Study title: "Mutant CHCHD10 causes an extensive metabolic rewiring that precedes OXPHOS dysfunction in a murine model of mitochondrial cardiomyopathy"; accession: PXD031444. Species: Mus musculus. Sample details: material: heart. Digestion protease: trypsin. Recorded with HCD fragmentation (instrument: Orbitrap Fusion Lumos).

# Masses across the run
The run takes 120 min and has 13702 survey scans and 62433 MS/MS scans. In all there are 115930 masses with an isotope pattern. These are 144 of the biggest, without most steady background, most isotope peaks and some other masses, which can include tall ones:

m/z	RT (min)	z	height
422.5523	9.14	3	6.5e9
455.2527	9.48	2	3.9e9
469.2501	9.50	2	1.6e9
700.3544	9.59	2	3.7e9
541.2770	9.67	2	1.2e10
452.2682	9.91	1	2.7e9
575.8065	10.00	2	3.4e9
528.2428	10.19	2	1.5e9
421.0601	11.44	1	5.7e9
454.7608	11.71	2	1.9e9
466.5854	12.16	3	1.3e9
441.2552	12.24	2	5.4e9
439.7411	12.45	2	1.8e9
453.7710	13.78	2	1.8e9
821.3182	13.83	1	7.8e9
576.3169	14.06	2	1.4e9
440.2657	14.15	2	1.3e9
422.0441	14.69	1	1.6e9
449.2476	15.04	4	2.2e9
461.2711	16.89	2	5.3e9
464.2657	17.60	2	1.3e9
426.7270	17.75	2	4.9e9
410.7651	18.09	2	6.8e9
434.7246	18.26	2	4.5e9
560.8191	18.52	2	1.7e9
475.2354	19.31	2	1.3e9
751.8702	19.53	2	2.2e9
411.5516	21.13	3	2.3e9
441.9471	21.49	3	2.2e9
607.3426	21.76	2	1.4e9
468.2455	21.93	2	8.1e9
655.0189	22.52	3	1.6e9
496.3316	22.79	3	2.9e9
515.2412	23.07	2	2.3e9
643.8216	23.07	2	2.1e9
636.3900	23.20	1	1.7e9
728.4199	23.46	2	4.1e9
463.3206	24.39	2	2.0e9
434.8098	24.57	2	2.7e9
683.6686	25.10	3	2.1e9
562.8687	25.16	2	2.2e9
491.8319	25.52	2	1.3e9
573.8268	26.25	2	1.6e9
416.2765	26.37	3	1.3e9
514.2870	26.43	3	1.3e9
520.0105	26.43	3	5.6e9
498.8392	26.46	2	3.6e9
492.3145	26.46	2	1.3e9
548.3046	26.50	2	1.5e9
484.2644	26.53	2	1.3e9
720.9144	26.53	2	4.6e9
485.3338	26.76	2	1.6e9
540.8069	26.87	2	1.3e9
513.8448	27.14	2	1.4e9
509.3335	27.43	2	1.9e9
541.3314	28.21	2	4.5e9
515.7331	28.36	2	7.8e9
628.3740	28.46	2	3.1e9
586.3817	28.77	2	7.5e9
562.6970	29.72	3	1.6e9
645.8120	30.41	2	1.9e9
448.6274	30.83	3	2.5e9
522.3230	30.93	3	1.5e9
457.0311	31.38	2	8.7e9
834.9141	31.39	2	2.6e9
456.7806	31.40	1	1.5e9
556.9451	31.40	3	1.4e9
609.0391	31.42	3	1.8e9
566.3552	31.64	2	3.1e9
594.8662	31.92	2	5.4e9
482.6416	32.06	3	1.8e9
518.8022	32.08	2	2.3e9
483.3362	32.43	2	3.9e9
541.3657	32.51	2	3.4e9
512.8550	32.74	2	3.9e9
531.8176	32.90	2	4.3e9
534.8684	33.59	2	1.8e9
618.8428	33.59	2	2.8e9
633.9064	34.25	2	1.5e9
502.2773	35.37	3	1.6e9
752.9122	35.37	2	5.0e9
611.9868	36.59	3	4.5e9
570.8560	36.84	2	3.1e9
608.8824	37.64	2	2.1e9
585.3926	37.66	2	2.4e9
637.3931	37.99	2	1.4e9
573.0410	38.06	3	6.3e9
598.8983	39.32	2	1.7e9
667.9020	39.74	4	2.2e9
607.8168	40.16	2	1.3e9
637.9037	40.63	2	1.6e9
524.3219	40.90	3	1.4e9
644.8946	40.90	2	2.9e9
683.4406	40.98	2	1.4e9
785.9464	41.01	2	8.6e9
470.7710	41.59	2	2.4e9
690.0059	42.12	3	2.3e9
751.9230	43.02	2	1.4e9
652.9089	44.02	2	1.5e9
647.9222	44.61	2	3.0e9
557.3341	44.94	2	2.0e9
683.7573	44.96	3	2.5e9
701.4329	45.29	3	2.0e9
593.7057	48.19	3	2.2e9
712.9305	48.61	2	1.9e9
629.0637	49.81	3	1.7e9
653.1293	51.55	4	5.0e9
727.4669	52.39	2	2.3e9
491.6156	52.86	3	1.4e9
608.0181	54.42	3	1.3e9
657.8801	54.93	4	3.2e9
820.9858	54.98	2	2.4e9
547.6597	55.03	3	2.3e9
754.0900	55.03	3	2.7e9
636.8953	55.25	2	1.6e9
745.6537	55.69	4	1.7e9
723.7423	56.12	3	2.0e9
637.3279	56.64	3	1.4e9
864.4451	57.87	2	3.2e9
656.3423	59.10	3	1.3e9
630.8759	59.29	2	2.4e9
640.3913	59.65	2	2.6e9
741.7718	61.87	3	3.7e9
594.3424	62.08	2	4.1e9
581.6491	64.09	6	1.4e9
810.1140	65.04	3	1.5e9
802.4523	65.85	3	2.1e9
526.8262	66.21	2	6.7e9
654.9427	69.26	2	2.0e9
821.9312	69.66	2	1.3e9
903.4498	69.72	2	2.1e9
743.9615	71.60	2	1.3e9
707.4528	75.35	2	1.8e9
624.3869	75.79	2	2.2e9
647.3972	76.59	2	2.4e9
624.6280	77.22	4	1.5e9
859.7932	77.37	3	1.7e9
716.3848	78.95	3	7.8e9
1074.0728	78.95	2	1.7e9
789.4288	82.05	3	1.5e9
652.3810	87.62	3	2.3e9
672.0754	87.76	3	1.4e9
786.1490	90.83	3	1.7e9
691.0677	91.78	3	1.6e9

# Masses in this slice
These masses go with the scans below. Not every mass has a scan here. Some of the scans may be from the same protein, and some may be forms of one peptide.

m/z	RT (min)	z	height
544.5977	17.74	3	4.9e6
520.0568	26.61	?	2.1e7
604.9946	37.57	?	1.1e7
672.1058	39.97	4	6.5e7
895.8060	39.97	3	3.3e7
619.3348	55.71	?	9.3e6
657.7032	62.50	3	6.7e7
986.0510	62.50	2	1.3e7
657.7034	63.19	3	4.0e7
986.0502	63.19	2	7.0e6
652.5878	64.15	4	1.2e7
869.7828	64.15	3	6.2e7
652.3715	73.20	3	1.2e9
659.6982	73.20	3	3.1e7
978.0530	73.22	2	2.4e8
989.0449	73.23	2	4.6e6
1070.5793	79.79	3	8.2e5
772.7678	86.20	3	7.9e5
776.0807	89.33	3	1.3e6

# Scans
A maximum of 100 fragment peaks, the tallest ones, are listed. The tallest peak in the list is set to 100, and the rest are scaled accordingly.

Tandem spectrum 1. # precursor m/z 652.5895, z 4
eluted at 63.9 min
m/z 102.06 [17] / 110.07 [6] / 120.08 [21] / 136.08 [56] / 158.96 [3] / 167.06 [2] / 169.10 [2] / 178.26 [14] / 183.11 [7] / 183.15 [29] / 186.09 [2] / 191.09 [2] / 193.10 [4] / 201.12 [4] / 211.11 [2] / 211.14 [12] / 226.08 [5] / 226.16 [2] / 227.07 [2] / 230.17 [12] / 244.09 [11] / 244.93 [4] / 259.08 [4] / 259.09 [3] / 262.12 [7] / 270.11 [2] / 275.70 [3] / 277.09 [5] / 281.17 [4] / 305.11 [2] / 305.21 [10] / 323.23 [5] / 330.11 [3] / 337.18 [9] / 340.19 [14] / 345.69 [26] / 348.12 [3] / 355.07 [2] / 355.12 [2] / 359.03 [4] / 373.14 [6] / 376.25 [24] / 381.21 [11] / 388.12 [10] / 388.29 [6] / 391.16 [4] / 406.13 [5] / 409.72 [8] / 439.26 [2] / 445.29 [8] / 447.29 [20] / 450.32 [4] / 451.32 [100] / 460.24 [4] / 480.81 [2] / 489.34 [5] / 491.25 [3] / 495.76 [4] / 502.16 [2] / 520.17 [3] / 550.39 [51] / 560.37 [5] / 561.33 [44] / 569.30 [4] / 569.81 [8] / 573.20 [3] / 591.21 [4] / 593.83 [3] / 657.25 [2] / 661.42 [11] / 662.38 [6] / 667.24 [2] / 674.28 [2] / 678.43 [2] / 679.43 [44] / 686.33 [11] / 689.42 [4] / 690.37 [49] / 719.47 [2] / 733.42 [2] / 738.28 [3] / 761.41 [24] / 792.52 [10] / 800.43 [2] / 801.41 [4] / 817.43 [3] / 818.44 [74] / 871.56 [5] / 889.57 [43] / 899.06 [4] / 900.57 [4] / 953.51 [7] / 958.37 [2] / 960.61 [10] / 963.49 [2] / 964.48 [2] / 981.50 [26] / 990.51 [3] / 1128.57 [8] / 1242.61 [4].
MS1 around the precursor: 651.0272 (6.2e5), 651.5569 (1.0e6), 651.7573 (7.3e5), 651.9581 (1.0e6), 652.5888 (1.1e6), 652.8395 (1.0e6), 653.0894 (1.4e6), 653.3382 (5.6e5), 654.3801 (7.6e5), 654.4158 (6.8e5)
Marked peaks: [(451.32, "y1"), (226.16, "y1++"), (550.39, "y2"), (275.70, "y2++"), (679.43, "y3"), (792.52, "y4"), (889.57, "y5"), (445.29, "y5++"), (960.61, "y6"), (480.81, "y6++"), (376.25, "b1"), (447.29, "b2"), (561.33, "b3"), (690.37, "b4"), (761.41, "b5"), (818.44, "b6"), (981.50, "b7"), (1128.57, "b8"), (1242.61, "b9"), (661.42, "y3-H2O"), (871.56, "y5-H2O"), (800.43, "b6-H2O"), (801.41, "b6-NH3"), (963.49, "b7-H2O"), (964.48, "b7-NH3"), (662.38, "a4"), (733.42, "a5"), (953.51, "a7"), (169.10, "internal-AP"), (183.15, "internal-PI-CO"), (186.09, "internal-AN"), (211.14, "internal-PI"), (226.08, "internal-NE-H2O"), (244.09, "internal-NE"), (259.08, "internal-EM(+15.99)-H2O"), (259.09, "internal-EE"), (262.12, "internal-FN"), (277.09, "internal-EM(+15.99)"), (330.11, "internal-EM(+15.99)A-H2O"), (340.19, "internal-PIE"), (348.12, "internal-EM(+15.99)A"), (355.12, "internal-NEE-H2O"), (373.14, "internal-NEE"), (388.12, "internal-EEM(+15.99)-H2O"), (391.16, "internal-FNE"), (406.13, "internal-EEM(+15.99)"), (439.26, "internal-PIEV"), (520.17, "internal-NEEM(+15.99)"), (102.06, "imm E"), (120.08, "imm F"), (136.08, "imm Y"), (305.21, "whole tag")]
Best candidate: (+304.21)-AANEAGYFNEEM(+15.99)APIEVK(+304.21)
Probability: 0.99

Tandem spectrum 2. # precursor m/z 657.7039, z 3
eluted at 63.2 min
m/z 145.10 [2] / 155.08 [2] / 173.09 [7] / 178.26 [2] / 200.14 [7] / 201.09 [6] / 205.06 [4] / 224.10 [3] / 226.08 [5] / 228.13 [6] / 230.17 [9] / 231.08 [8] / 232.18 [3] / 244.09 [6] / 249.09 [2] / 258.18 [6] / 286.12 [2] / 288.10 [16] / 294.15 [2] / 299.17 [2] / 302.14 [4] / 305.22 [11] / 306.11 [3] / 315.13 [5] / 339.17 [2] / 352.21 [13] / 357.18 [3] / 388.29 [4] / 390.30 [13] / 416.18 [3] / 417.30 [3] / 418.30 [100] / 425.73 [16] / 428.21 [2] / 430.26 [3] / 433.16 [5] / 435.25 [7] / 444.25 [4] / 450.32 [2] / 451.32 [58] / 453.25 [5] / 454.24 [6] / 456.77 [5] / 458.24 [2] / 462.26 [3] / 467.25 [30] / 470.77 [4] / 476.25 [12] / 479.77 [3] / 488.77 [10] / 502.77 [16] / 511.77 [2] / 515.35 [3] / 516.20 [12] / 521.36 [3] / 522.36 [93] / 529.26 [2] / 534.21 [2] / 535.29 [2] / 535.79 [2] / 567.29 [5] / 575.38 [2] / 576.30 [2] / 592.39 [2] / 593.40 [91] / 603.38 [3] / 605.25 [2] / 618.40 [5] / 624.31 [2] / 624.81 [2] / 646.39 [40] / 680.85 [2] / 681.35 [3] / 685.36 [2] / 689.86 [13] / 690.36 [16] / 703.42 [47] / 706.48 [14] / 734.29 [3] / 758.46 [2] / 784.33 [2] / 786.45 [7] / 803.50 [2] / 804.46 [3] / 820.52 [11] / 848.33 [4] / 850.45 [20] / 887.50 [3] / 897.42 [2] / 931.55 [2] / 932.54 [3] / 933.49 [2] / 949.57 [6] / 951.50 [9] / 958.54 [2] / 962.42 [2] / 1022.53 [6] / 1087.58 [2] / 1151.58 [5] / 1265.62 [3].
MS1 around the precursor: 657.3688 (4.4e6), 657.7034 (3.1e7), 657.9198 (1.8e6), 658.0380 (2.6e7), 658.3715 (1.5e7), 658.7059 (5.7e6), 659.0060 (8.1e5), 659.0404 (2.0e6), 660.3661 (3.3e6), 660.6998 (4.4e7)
Marked peaks: [(451.32, "y1"), (522.36, "y2"), (593.40, "y3"), (706.48, "y4"), (820.52, "y5"), (949.57, "y6"), (418.30, "b1"), (515.35, "b2"), (646.39, "b3"), (703.42, "b4"), (850.45, "b5"), (951.50, "b6"), (1022.53, "b7"), (1151.58, "b8"), (1265.62, "b9"), (575.38, "y3-H2O"), (803.50, "y5-NH3"), (931.55, "y6-H2O"), (932.54, "y6-NH3"), (786.45, "b5-CH4SO"), (887.50, "b6-CH4SO"), (933.49, "b6-H2O"), (958.54, "b7-CH4SO"), (1087.58, "b8-CH4SO"), (390.30, "a1"), (618.40, "a3"), (145.10, "internal-TA-CO"), (155.08, "internal-TA-H2O"), (173.09, "internal-TA"), (200.14, "internal-NL-CO"), (201.09, "internal-AE"), (205.06, "internal-GM(+15.99)"), (226.08, "internal-EN-H2O"), (228.13, "internal-NL"), (231.08, "internal-M(+15.99)T-H2O"), (244.09, "internal-EN"), (249.09, "internal-M(+15.99)T"), (286.12, "internal-PMG"), (288.10, "internal-GM(+15.99)T-H2O"), (299.17, "internal-NLA"), (302.14, "internal-TAE"), (306.11, "internal-GM(+15.99)T"), (315.13, "internal-AEN"), (339.17, "internal-ENL-H2O"), (357.18, "internal-ENL"), (416.18, "internal-TAEN"), (428.21, "internal-AENL"), (433.16, "internal-PMGM(+15.99)"), (534.21, "internal-PMGM(+15.99)T"), (605.25, "internal-PMGM(+15.99)TA"), (305.22, "whole tag")]
Best candidate: (+304.21)-LPMGM(+15.99)TAENLAAK(+304.21)
Probability: 0.99

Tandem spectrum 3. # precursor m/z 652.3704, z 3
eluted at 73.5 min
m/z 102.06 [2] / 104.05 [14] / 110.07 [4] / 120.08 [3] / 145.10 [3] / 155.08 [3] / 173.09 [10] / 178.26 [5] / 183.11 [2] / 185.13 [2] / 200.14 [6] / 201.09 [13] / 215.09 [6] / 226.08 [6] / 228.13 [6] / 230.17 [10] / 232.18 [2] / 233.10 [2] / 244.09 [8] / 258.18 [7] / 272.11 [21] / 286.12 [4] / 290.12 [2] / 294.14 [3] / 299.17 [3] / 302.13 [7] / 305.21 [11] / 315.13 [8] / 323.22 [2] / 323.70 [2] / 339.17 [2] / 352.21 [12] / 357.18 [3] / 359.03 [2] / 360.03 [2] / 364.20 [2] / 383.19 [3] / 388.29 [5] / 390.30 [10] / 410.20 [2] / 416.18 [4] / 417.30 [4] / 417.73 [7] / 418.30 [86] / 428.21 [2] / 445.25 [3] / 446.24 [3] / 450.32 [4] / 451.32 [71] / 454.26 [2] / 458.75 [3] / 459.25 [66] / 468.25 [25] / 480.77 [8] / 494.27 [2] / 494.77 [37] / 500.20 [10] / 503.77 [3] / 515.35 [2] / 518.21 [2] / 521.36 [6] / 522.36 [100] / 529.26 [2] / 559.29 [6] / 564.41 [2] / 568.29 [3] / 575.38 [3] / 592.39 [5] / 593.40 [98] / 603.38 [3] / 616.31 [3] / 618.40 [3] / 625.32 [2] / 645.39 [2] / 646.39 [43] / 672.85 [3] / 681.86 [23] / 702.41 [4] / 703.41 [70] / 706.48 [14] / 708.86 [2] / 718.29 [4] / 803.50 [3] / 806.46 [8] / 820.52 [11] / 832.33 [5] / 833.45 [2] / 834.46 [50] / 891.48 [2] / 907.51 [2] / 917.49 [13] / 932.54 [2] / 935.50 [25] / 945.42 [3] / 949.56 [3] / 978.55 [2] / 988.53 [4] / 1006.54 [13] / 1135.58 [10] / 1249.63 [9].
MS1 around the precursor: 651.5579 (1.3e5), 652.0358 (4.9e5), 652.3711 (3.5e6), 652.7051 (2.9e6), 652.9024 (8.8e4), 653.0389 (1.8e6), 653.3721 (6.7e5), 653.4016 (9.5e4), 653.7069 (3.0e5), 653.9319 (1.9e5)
Relative to scan 2, the neutral mass is about 16.00 Da lighter. The peaks in common include scan 2's b3, b4, y1, y2, y3, y4, y5 and y6. Moved by the same mass: scan 2's b5 to 834.46, b6 to 935.50, b7 to 1006.54, b8 to 1135.58, b9 to 1249.63.
Marked peaks: [(451.32, "y1"), (522.36, "y2"), (593.40, "y3"), (706.48, "y4"), (820.52, "y5"), (949.56, "y6"), (418.30, "b1"), (515.35, "b2"), (646.39, "b3"), (703.41, "b4"), (834.46, "b5"), (935.50, "b6"), (1006.54, "b7"), (1135.58, "b8"), (1249.63, "b9"), (575.38, "y3-H2O"), (803.50, "y5-NH3"), (932.54, "y6-NH3"), (917.49, "b6-H2O"), (988.53, "b7-H2O"), (390.30, "a1"), (618.40, "a3"), (806.46, "a5"), (907.51, "a6"), (978.55, "a7"), (145.10, "internal-TA-CO"), (155.08, "internal-TA-H2O"), (173.09, "internal-TA"), (185.13, "internal-LA"), (200.14, "internal-NL-CO"), (201.09, "internal-AE"), (215.09, "internal-MT-H2O"), (226.08, "internal-EN-H2O"), (228.13, "internal-NL"), (233.10, "internal-MT"), (244.09, "internal-EN"), (272.11, "internal-GMT-H2O"), (286.12, "internal-PMG"), (290.12, "internal-GMT"), (299.17, "internal-NLA"), (302.13, "internal-TAE"), (315.13, "internal-AEN"), (339.17, "internal-ENL-H2O"), (357.18, "internal-ENL"), (416.18, "internal-TAEN"), (428.21, "internal-AENL"), (518.21, "internal-PMGMT"), (102.06, "imm E"), (104.05, "imm M"), (305.21, "whole tag")]
Best candidate: (+304.21)-LPMGMTAENLAAK(+304.21)
Probability: 0.99

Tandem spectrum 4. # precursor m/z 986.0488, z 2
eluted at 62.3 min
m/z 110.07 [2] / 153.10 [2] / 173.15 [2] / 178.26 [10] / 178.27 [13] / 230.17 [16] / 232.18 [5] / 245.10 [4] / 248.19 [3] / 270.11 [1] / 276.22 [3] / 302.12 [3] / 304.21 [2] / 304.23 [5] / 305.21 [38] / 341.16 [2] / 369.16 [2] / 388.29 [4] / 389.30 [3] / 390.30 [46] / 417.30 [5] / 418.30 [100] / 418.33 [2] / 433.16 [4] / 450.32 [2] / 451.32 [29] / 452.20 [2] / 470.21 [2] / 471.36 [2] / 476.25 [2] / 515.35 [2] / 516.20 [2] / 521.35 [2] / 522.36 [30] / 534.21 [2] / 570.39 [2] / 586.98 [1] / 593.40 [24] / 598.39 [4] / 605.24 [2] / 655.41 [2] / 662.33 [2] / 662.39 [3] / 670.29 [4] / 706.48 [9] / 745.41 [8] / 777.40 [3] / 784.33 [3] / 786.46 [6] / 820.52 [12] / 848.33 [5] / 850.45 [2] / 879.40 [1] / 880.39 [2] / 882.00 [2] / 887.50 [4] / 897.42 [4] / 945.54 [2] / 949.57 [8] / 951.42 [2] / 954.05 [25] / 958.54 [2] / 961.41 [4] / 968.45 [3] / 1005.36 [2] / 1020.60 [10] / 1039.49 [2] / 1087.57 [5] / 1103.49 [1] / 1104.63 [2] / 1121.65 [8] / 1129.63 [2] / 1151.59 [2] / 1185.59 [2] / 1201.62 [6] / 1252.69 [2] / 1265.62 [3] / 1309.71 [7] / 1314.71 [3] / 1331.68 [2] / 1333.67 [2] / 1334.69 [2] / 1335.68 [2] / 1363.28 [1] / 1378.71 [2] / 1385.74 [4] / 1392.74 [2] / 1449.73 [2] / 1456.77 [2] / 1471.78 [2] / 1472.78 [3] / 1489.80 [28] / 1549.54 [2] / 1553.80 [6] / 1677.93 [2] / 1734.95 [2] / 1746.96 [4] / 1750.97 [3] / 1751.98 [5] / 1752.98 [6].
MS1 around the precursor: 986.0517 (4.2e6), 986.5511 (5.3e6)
Same neutral mass as scan 2, at another charge. A modification may sit on another residue here, which would move the fragments between the two sites. Recurring here: that scan's b8, b9, y1, y2, y3, y4, y5 and y6.
Marked peaks: [(451.32, "y1"), (522.36, "y2"), (593.40, "y3"), (706.48, "y4"), (820.52, "y5"), (949.57, "y6"), (1020.60, "y7"), (1121.65, "y8"), (1252.69, "y9"), (1309.71, "y10"), (1553.80, "y12"), (777.40, "y12++"), (418.30, "b1"), (515.35, "b2"), (662.39, "b3"), (850.45, "b5"), (1151.59, "b8"), (1265.62, "b9"), (1378.71, "b10"), (1449.73, "b11"), (1104.63, "y8-NH3"), (1392.74, "y11-CH4SO"), (1489.80, "y12-CH4SO"), (745.41, "y12-CH4SO++"), (598.39, "b3-CH4SO"), (655.41, "b4-CH4SO"), (786.46, "b5-CH4SO"), (887.50, "b6-CH4SO"), (958.54, "b7-CH4SO"), (1087.57, "b8-CH4SO"), (1201.62, "b9-CH4SO"), (1314.71, "b10-CH4SO"), (1385.74, "b11-CH4SO"), (390.30, "a1"), (954.05, "p-CH4SO++"), (245.10, "internal-PM(+15.99)"), (302.12, "internal-PM(+15.99)G"), (433.16, "internal-PM(+15.99)GM"), (534.21, "internal-PM(+15.99)GMT"), (605.24, "internal-PM(+15.99)GMTA"), (305.21, "whole tag")]
Best candidate: (+304.21)-LPM(+15.99)GMTAENLAAK(+304.21)
Probability: 0.99

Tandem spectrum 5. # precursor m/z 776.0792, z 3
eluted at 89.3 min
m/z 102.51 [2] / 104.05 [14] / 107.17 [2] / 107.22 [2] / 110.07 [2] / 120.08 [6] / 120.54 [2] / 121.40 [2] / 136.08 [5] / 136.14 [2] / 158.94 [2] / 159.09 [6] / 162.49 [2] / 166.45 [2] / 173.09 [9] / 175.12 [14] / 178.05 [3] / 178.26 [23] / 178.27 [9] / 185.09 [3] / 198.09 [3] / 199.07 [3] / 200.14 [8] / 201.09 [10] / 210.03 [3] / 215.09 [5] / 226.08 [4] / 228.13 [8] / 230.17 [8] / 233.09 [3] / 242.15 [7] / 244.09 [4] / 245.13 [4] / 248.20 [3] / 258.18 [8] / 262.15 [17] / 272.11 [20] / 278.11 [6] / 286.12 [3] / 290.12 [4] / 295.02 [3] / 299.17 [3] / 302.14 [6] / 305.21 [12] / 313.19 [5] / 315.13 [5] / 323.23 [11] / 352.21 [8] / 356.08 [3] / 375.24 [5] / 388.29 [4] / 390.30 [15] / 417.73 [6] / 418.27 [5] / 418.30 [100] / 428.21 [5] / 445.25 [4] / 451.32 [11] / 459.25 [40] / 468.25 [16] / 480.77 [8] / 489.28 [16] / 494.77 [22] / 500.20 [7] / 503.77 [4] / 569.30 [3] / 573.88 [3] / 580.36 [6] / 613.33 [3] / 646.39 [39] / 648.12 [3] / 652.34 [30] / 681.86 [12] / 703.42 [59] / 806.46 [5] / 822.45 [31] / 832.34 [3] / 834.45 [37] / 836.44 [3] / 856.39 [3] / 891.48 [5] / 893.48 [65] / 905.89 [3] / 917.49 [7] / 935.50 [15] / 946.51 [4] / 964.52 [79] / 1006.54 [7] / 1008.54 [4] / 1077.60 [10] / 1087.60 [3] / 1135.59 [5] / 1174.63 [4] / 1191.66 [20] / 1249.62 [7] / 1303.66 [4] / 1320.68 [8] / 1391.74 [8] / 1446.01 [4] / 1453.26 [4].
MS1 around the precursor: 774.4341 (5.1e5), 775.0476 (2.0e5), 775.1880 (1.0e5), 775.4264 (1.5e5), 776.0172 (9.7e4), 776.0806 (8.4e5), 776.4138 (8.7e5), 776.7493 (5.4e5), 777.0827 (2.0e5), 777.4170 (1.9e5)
Against scan 3, the neutral mass is about 371.13 Da heavier. Recurring here: that scan's b1, b3, b4, b5, b6, b7, b8 and b9. Shifted by that mass: scan 3's y1 to 822.45 (y6 here), y2 to 893.48 (y7 here), y3 to 964.52 (y8 here), y4 to 1077.60 (y9 here), y5 to 1191.66 (y10 here).
Marked peaks: [(175.12, "y1"), (262.15, "y2"), (375.24, "y3"), (489.28, "y4"), (652.34, "y5"), (822.45, "y6"), (893.48, "y7"), (964.52, "y8"), (1077.60, "y9"), (1191.66, "y10"), (1320.68, "y11"), (1391.74, "y12"), (418.30, "b1"), (646.39, "b3"), (703.42, "b4"), (834.45, "b5"), (935.50, "b6"), (1006.54, "b7"), (1135.59, "b8"), (1249.62, "b9"), (245.13, "y2-NH3"), (946.51, "y8-H2O"), (1174.63, "y10-NH3"), (1303.66, "y11-NH3"), (917.49, "b6-H2O"), (390.30, "a1"), (806.46, "a5"), (173.09, "internal-TA"), (200.14, "internal-NL-CO"), (201.09, "internal-AE"), (215.09, "internal-MT-H2O"), (226.08, "internal-EN-H2O"), (228.13, "internal-NL"), (233.09, "internal-MT"), (242.15, "internal-AK(+42.01)"), (244.09, "internal-EN"), (272.11, "internal-GMT-H2O"), (278.11, "internal-YN"), (286.12, "internal-PMG"), (290.12, "internal-GMT"), (299.17, "internal-NLA"), (302.14, "internal-TAE"), (313.19, "internal-AAK(+42.01)"), (315.13, "internal-AEN"), (428.21, "internal-AENL"), (104.05, "imm M"), (136.08, "imm Y"), (305.21, "whole tag")]
Best candidate: (+304.21)-LPMGMTAENLAAK(+42.01)YNISR
Probability: 0.90

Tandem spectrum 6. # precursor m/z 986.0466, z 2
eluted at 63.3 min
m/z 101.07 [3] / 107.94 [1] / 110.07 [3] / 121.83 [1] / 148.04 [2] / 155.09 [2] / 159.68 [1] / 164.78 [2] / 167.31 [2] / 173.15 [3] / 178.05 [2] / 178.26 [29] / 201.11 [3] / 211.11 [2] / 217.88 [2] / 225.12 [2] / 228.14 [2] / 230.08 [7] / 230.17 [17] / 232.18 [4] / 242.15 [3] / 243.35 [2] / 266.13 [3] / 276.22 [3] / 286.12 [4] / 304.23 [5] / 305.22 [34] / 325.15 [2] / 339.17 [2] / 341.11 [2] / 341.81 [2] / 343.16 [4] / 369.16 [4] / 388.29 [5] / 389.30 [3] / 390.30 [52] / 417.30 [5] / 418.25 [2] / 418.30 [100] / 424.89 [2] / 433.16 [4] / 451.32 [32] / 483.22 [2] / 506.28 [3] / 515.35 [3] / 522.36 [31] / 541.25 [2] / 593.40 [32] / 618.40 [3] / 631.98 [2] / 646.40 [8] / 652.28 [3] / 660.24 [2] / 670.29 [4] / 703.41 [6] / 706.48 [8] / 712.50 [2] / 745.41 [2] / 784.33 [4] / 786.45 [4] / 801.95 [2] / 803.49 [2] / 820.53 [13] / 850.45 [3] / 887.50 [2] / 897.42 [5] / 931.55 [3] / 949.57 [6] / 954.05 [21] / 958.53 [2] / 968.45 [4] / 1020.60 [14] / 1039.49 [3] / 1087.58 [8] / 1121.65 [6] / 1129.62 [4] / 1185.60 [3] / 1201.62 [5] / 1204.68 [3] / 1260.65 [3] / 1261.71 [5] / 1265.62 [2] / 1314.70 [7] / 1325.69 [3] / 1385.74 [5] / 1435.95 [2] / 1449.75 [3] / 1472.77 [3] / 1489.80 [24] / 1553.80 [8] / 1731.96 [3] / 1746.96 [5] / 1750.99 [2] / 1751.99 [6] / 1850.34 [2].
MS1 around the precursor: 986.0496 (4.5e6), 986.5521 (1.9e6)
Same precursor as scan 4. A modification may sit on another residue here, which would move the fragments between the two sites. Recurring here: scan 4's y2, y3, y4, y5, y6, y7, y8 and y12.
Marked peaks: [(451.32, "y1"), (522.36, "y2"), (593.40, "y3"), (706.48, "y4"), (820.53, "y5"), (949.57, "y6"), (1020.60, "y7"), (1121.65, "y8"), (1553.80, "y12"), (418.30, "b1"), (515.35, "b2"), (646.40, "b3"), (703.41, "b4"), (850.45, "b5"), (1265.62, "b9"), (1449.75, "b11"), (803.49, "y5-NH3"), (931.55, "y6-H2O"), (1204.68, "y9-CH4SO"), (1261.71, "y10-CH4SO"), (1489.80, "y12-CH4SO"), (786.45, "b5-CH4SO"), (887.50, "b6-CH4SO"), (1087.58, "b8-CH4SO"), (1201.62, "b9-CH4SO"), (1314.70, "b10-CH4SO"), (1385.74, "b11-CH4SO"), (390.30, "a1"), (618.40, "a3"), (954.05, "p-CH4SO++"), (228.14, "internal-NL"), (286.12, "internal-PMG"), (433.16, "internal-PMGM(+15.99)"), (305.22, "whole tag")]
Best candidate: (+304.21)-LPMGM(+15.99)TAENLAAK(+304.21)
Probability: 0.99

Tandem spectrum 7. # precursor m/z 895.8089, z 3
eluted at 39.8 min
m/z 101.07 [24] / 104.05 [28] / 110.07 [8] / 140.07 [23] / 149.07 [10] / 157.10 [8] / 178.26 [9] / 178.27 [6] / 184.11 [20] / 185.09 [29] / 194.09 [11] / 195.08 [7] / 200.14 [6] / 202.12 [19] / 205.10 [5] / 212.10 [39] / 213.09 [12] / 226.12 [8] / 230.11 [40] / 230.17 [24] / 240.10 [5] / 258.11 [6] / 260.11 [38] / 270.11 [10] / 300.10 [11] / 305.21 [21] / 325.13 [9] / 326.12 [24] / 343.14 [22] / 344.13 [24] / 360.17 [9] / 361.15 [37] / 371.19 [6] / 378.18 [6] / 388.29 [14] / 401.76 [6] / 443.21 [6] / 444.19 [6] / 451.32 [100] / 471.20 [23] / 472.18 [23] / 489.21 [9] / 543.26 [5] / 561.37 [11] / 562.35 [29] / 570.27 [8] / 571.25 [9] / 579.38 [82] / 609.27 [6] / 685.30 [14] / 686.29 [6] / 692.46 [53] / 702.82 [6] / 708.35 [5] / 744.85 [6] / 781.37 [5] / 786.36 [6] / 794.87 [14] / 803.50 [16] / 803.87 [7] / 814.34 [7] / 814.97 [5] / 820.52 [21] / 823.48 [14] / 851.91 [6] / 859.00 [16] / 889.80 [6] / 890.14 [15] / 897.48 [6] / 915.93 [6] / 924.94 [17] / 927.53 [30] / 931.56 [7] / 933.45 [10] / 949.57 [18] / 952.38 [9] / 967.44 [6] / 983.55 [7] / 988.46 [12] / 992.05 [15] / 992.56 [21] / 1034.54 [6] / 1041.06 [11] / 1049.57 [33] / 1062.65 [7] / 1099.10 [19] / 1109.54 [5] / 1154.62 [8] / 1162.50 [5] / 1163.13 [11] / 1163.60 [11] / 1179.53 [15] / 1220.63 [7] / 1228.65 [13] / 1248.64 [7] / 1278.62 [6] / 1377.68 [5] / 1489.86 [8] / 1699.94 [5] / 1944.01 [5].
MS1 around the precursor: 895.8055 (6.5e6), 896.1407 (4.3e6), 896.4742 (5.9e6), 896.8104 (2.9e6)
Marked peaks: [(451.32, "y1"), (579.38, "y2"), (692.46, "y3"), (820.52, "y4"), (949.57, "y5"), (1062.65, "y6"), (1489.86, "y10"), (823.48, "y11++"), (859.00, "y12++"), (927.53, "y13++"), (992.05, "y14++"), (1049.57, "y15++"), (1099.10, "y16++"), (1163.13, "y17++"), (1228.65, "y18++"), (230.11, "b2"), (361.15, "b3"), (489.21, "b4"), (933.45, "b16++"), (561.37, "y2-H2O"), (562.35, "y2-NH3"), (803.50, "y4-NH3"), (931.56, "y5-H2O"), (814.97, "y11-NH3++"), (983.55, "y14-NH3++"), (1041.06, "y15-NH3++"), (1154.62, "y17-NH3++"), (212.10, "b2-H2O"), (213.09, "b2-NH3"), (343.14, "b3-H2O"), (344.13, "b3-NH3"), (471.20, "b4-H2O"), (472.18, "b4-NH3"), (570.27, "b5-H2O"), (571.25, "b5-NH3"), (685.30, "b6-H2O"), (686.29, "b6-NH3"), (814.34, "b7-H2O"), (952.38, "b8-NH3"), (1179.53, "b10-NH3"), (702.82, "b12-NH3++"), (803.87, "b14-NH3++"), (924.94, "b16-NH3++"), (988.46, "b17-H2O++"), (1109.54, "b19-NH3++"), (101.07, "a1"), (202.12, "a2"), (889.80, "p-H2O+++"), (890.14, "p-NH3+++"), (226.12, "internal-PQ"), (240.10, "internal-EQ-H2O"), (258.11, "internal-EQ"), (260.11, "internal-MQ"), (371.19, "internal-LEQ"), (104.05, "imm M"), (110.07, "imm H"), (305.21, "whole tag"), (992.56, "y14++ M+1")]
Best candidate: QTMQVDEHARPQTTLEQLQK(+304.21)
Probability: 0.99

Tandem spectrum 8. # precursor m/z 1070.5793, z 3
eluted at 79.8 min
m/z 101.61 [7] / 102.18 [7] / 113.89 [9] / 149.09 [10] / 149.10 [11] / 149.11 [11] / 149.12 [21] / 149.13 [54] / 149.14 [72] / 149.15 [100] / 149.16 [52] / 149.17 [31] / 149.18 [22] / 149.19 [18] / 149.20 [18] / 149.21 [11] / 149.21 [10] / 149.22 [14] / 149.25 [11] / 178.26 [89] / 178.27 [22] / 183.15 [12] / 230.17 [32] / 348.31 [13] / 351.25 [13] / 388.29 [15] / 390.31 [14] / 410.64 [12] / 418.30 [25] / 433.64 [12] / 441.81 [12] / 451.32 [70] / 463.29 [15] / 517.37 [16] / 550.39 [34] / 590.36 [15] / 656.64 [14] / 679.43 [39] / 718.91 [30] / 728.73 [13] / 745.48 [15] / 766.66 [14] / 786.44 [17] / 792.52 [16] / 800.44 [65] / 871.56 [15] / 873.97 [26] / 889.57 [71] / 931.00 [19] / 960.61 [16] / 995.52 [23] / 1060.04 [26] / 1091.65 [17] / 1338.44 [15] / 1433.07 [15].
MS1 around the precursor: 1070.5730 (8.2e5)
Compared with scan 1, this peptide measures about 602.39 Da heavier. The peaks in common include that scan's y1, y2, y3, y4, y5 and y6.
Marked peaks: [(451.32, "y1"), (550.39, "y2"), (679.43, "y3"), (792.52, "y4"), (889.57, "y5"), (960.61, "y6"), (1091.65, "y7"), (590.36, "b5++"), (718.91, "b8++"), (800.44, "b9++"), (873.97, "b10++"), (931.00, "b11++"), (995.52, "b12++"), (1060.04, "b13++"), (871.56, "y5-H2O"), (463.29, "a1")]
Best candidate: (+304.21)-WK(+304.21)AANEAGYFNEEMAPIEVK(+304.21)
Probability: 0.99

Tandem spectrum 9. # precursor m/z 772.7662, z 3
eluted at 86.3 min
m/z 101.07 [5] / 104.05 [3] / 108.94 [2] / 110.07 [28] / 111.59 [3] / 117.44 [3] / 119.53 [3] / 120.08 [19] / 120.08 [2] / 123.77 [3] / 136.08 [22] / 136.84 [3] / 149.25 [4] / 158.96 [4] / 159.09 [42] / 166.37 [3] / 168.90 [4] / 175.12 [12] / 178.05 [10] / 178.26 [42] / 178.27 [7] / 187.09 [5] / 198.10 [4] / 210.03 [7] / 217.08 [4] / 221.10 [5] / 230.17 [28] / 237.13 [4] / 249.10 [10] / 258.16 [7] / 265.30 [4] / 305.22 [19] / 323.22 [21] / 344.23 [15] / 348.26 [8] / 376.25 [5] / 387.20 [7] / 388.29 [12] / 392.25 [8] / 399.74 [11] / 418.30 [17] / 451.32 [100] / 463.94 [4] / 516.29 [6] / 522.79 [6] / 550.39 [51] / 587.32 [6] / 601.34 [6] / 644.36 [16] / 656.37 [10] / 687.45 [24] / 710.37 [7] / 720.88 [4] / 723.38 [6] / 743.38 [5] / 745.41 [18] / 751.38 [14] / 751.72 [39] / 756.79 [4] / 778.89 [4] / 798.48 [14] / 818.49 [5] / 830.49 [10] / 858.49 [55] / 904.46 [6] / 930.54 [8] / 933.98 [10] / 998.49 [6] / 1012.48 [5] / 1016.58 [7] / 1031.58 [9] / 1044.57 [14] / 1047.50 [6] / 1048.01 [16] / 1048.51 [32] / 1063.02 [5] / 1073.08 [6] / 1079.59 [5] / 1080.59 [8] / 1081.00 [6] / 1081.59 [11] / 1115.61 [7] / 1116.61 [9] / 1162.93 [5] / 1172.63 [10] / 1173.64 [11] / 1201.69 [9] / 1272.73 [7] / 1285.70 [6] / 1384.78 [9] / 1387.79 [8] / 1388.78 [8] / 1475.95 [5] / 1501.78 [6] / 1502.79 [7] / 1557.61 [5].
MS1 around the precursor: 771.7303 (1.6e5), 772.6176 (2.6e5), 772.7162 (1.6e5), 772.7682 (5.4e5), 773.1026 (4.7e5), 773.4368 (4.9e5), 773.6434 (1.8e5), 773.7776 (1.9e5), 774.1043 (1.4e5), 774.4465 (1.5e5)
Marked peaks: [(451.32, "y1"), (550.39, "y2"), (687.45, "y3"), (344.23, "y3++"), (930.54, "y5"), (1031.58, "y6"), (516.29, "y6++"), (1201.69, "y8"), (601.34, "y8++"), (1272.73, "y9"), (418.30, "b1"), (644.36, "b3"), (745.41, "b4"), (858.49, "b5"), (1044.57, "b6"), (1115.61, "b7"), (1172.63, "b8"), (1285.70, "b9"), (1501.78, "b11"), (798.48, "y4-NH3"), (399.74, "y4-NH3++"), (830.49, "a5"), (1016.58, "a6"), (217.08, "internal-TD"), (237.13, "internal-HV"), (101.07, "imm Q"), (110.07, "imm H"), (159.09, "imm W"), (305.22, "whole tag"), (1116.61, "b7 M+1"), (1173.64, "b8 M+1"), (1502.79, "b11 M+1")]
Best candidate: (+304.21)-LED(-18.01)TLWAGLTDQHVK(+304.21)
Probability: 0.50
Not ruled out: (+304.21)-LE(-18.01)DTLWAGLTDQHVK(+304.21) (0.40)

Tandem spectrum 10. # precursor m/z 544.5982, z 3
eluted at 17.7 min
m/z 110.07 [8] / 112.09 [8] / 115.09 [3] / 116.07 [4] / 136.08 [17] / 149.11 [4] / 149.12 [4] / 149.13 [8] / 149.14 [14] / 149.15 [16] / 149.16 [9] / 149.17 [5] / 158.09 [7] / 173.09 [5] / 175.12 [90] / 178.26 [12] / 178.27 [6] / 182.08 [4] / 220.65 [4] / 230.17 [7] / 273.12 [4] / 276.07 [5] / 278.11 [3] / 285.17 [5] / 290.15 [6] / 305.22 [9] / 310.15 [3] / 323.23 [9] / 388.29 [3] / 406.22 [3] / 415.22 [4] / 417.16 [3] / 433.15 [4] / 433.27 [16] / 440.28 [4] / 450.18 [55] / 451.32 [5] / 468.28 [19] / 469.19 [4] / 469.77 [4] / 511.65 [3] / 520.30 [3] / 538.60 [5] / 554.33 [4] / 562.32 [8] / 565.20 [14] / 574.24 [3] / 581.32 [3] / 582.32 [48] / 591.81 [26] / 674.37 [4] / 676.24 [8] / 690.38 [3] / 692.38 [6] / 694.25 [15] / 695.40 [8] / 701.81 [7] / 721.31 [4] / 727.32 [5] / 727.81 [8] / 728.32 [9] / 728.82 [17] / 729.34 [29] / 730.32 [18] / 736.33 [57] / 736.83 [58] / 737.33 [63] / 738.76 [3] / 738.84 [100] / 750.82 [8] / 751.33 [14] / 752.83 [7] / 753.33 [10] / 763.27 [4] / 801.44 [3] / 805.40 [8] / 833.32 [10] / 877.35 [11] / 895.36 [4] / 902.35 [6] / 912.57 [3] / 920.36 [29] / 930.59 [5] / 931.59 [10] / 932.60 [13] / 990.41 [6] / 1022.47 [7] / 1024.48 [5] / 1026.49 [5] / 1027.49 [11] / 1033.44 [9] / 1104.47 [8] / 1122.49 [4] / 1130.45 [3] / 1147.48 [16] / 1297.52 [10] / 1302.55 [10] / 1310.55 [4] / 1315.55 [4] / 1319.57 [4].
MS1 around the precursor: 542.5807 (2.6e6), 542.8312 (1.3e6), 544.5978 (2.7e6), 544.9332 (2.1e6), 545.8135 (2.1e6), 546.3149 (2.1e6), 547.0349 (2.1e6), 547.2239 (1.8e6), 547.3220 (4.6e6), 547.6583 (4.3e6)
Marked peaks: [(175.12, "y1"), (290.15, "y2"), (450.18, "y3"), (565.20, "y4"), (694.25, "y5"), (469.19, "y7++"), (468.28, "b1"), (582.32, "b2"), (695.40, "b3"), (469.77, "b5++"), (591.81, "b7++"), (729.34, "b9++"), (158.09, "y1-NH3"), (273.12, "y2-NH3"), (433.15, "y3-NH3"), (676.24, "y5-H2O"), (833.32, "y6-NH3"), (417.16, "y6-NH3++"), (920.36, "y7-NH3"), (1033.44, "y8-NH3"), (1147.48, "y9-NH3"), (574.24, "y9-NH3++"), (440.28, "a1"), (554.33, "a2"), (538.60, "p-H2O+++"), (112.09, "imm R-NH3"), (136.08, "imm Y"), (305.22, "whole tag")]
Best candidate: (+304.21)-YNISREDC(+57.02)DR
Probability: 0.99

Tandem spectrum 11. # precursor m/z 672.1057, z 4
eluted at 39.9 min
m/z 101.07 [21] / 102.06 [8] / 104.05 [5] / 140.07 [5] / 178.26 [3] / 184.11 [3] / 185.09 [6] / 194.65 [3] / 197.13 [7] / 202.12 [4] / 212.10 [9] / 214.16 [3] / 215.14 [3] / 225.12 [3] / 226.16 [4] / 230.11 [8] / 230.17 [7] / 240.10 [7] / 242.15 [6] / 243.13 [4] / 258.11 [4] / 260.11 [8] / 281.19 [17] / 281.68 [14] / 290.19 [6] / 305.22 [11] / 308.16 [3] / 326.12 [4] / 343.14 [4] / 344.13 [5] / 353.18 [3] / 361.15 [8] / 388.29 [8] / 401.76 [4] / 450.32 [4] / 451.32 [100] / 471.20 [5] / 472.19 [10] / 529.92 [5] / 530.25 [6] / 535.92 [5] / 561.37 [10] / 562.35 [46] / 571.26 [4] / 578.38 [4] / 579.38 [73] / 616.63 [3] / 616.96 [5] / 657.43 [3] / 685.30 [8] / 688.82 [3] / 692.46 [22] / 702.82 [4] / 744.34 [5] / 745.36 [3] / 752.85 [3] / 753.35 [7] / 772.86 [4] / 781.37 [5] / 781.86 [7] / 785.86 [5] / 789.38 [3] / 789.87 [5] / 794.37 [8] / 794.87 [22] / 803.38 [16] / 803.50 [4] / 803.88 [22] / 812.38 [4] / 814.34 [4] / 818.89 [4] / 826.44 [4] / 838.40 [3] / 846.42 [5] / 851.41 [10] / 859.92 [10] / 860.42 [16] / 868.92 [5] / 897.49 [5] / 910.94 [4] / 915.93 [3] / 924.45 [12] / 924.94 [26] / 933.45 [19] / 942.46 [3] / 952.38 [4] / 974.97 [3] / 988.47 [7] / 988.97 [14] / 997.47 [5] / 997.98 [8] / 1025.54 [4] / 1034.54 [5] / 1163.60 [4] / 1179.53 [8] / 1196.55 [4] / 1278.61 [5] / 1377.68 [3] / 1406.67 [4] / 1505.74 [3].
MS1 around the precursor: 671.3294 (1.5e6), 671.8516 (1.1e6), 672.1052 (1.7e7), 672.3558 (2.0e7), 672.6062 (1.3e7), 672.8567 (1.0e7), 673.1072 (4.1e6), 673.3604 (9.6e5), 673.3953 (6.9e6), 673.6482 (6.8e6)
The same neutral mass as scan 7, in a different charge state and at about the same time. Recurring here: that scan's b2, b3, b16++, y1, y2 and y3.
Marked peaks: [(451.32, "y1"), (226.16, "y1++"), (579.38, "y2"), (290.19, "y2++"), (692.46, "y3"), (230.11, "b2"), (361.15, "b3"), (1196.55, "b10"), (812.38, "b14++"), (868.92, "b15++"), (933.45, "b16++"), (997.47, "b17++"), (561.37, "y2-H2O"), (562.35, "y2-NH3"), (281.68, "y2-NH3++"), (803.50, "y4-NH3"), (212.10, "b2-H2O"), (343.14, "b3-H2O"), (344.13, "b3-NH3"), (471.20, "b4-H2O"), (472.19, "b4-NH3"), (571.26, "b5-NH3"), (685.30, "b6-H2O"), (814.34, "b7-H2O"), (952.38, "b8-NH3"), (1179.53, "b10-NH3"), (702.82, "b12-NH3++"), (752.85, "b13-H2O++"), (753.35, "b13-NH3++"), (803.38, "b14-H2O++"), (803.88, "b14-NH3++"), (859.92, "b15-H2O++"), (860.42, "b15-NH3++"), (924.45, "b16-H2O++"), (924.94, "b16-NH3++"), (988.47, "b17-H2O++"), (988.97, "b17-NH3++"), (101.07, "a1"), (202.12, "a2"), (197.13, "internal-TL-H2O"), (214.16, "internal-QL-CO"), (215.14, "internal-TL"), (225.12, "internal-LE-H2O"), (240.10, "internal-EQ-H2O"), (242.15, "internal-QL"), (243.13, "internal-LE"), (258.11, "internal-EQ"), (260.11, "internal-MQ"), (102.06, "imm E"), (104.05, "imm M"), (305.22, "whole tag"), (997.98, "b17++ M+1")]
Best candidate: QTMQVDEHARPQTTLEQLQK(+304.21)
Probability: 0.90

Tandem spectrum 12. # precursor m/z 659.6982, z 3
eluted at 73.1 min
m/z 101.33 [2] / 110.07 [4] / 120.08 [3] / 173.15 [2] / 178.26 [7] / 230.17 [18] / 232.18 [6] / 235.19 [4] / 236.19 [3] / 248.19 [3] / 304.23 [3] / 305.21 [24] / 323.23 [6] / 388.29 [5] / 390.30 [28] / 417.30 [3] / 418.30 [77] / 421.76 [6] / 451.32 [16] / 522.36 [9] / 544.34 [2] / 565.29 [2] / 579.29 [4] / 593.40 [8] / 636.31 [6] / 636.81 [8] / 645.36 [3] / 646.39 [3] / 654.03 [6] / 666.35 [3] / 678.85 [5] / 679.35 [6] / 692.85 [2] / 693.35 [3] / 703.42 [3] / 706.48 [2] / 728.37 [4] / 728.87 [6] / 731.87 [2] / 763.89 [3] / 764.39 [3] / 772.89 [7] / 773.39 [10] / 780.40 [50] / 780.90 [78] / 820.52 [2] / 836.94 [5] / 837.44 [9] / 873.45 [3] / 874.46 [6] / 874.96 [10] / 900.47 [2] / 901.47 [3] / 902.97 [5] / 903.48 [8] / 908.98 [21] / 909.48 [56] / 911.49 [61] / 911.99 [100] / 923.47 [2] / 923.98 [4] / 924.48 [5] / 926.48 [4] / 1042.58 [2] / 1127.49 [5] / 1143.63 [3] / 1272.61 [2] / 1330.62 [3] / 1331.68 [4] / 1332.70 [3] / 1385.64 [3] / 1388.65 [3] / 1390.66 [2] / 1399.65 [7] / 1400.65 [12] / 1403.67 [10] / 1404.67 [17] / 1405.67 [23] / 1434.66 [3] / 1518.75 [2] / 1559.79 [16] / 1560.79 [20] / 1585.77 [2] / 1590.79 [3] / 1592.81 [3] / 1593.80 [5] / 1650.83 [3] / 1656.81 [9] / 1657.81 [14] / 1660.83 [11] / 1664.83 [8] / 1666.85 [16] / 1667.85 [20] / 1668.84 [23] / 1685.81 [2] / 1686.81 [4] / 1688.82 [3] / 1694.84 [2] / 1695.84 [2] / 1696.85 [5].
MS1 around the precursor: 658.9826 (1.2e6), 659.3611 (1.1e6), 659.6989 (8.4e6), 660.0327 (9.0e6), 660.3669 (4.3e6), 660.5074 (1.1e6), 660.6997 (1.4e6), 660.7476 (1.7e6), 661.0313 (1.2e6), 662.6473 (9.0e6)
Against scan 3, the neutral mass is about 21.98 Da heavier. Recurring here: scan 3's b1, b3, b4, y1, y2, y3, y4 and y5.
Marked peaks: [(451.32, "y1"), (522.36, "y2"), (593.40, "y3"), (706.48, "y4"), (820.52, "y5"), (1042.58, "y7"), (1143.63, "y8"), (666.35, "y10++"), (731.87, "y11++"), (1559.79, "y12"), (780.40, "y12++"), (418.30, "b1"), (646.39, "b3"), (703.42, "b4"), (390.30, "a1"), (654.03, "p-NH3+++"), (305.21, "whole tag"), (780.90, "y12++ M+1"), (1560.79, "y12 M+1")]
Best candidate: (+304.21)-LPMGMTAENLAAK(+304.21), carrying a sodium ion in place of a proton (+21.982 Da) at an undetermined site
Probability: 0.90

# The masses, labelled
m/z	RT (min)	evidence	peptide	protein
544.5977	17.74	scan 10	(+304.21)-YNISREDC(+57.02)DR	Acaa2
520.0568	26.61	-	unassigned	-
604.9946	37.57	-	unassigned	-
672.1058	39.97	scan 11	QTMQVDEHARPQTTLEQLQK(+304.21)	Acaa2
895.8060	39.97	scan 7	QTMQVDEHARPQTTLEQLQK(+304.21)	Acaa2
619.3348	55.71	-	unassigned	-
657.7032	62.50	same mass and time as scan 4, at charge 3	(+304.21)-LPM(+15.99)GMTAENLAAK(+304.21)	Acaa2
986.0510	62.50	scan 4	(+304.21)-LPM(+15.99)GMTAENLAAK(+304.21)	Acaa2
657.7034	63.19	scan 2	(+304.21)-LPMGM(+15.99)TAENLAAK(+304.21)	Acaa2
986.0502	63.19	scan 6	(+304.21)-LPMGM(+15.99)TAENLAAK(+304.21)	Acaa2
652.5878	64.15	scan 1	(+304.21)-AANEAGYFNEEM(+15.99)APIEVK(+304.21)	Acaa2
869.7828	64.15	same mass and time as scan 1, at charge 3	(+304.21)-AANEAGYFNEEM(+15.99)APIEVK(+304.21)	Acaa2
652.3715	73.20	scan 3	(+304.21)-LPMGMTAENLAAK(+304.21)	Acaa2
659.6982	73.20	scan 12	(+304.21)-LPMGMTAENLAAK(+304.21) and a sodium ion in place of a proton (+21.982 Da), position not fixed by the fragments	Acaa2
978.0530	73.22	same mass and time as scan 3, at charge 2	(+304.21)-LPMGMTAENLAAK(+304.21)	Acaa2
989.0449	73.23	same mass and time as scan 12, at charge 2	(+304.21)-LPMGMTAENLAAK(+304.21) + a sodium ion in place of a proton (+21.982 Da) (site open)	Acaa2
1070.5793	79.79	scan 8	(+304.21)-WK(+304.21)AANEAGYFNEEMAPIEVK(+304.21)	Acaa2
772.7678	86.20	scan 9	(+304.21)-LED(-18.01)TLWAGLTDQHVK(+304.21) (site uncertain)	Acaa2
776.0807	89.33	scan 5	(+304.21)-LPMGMTAENLAAK(+42.01)YNISR	Acaa2

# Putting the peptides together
- Scans 1, 2, 3, 4, 5, 6, 7, 8, 9, 10, 11 and 12: 7 peptides of 3-ketoacyl-CoA thiolase, mitochondrial (Acaa2, Q8BWT1). These scans cover residues 144-181, 190-209 and 215-234 of its 397 residues.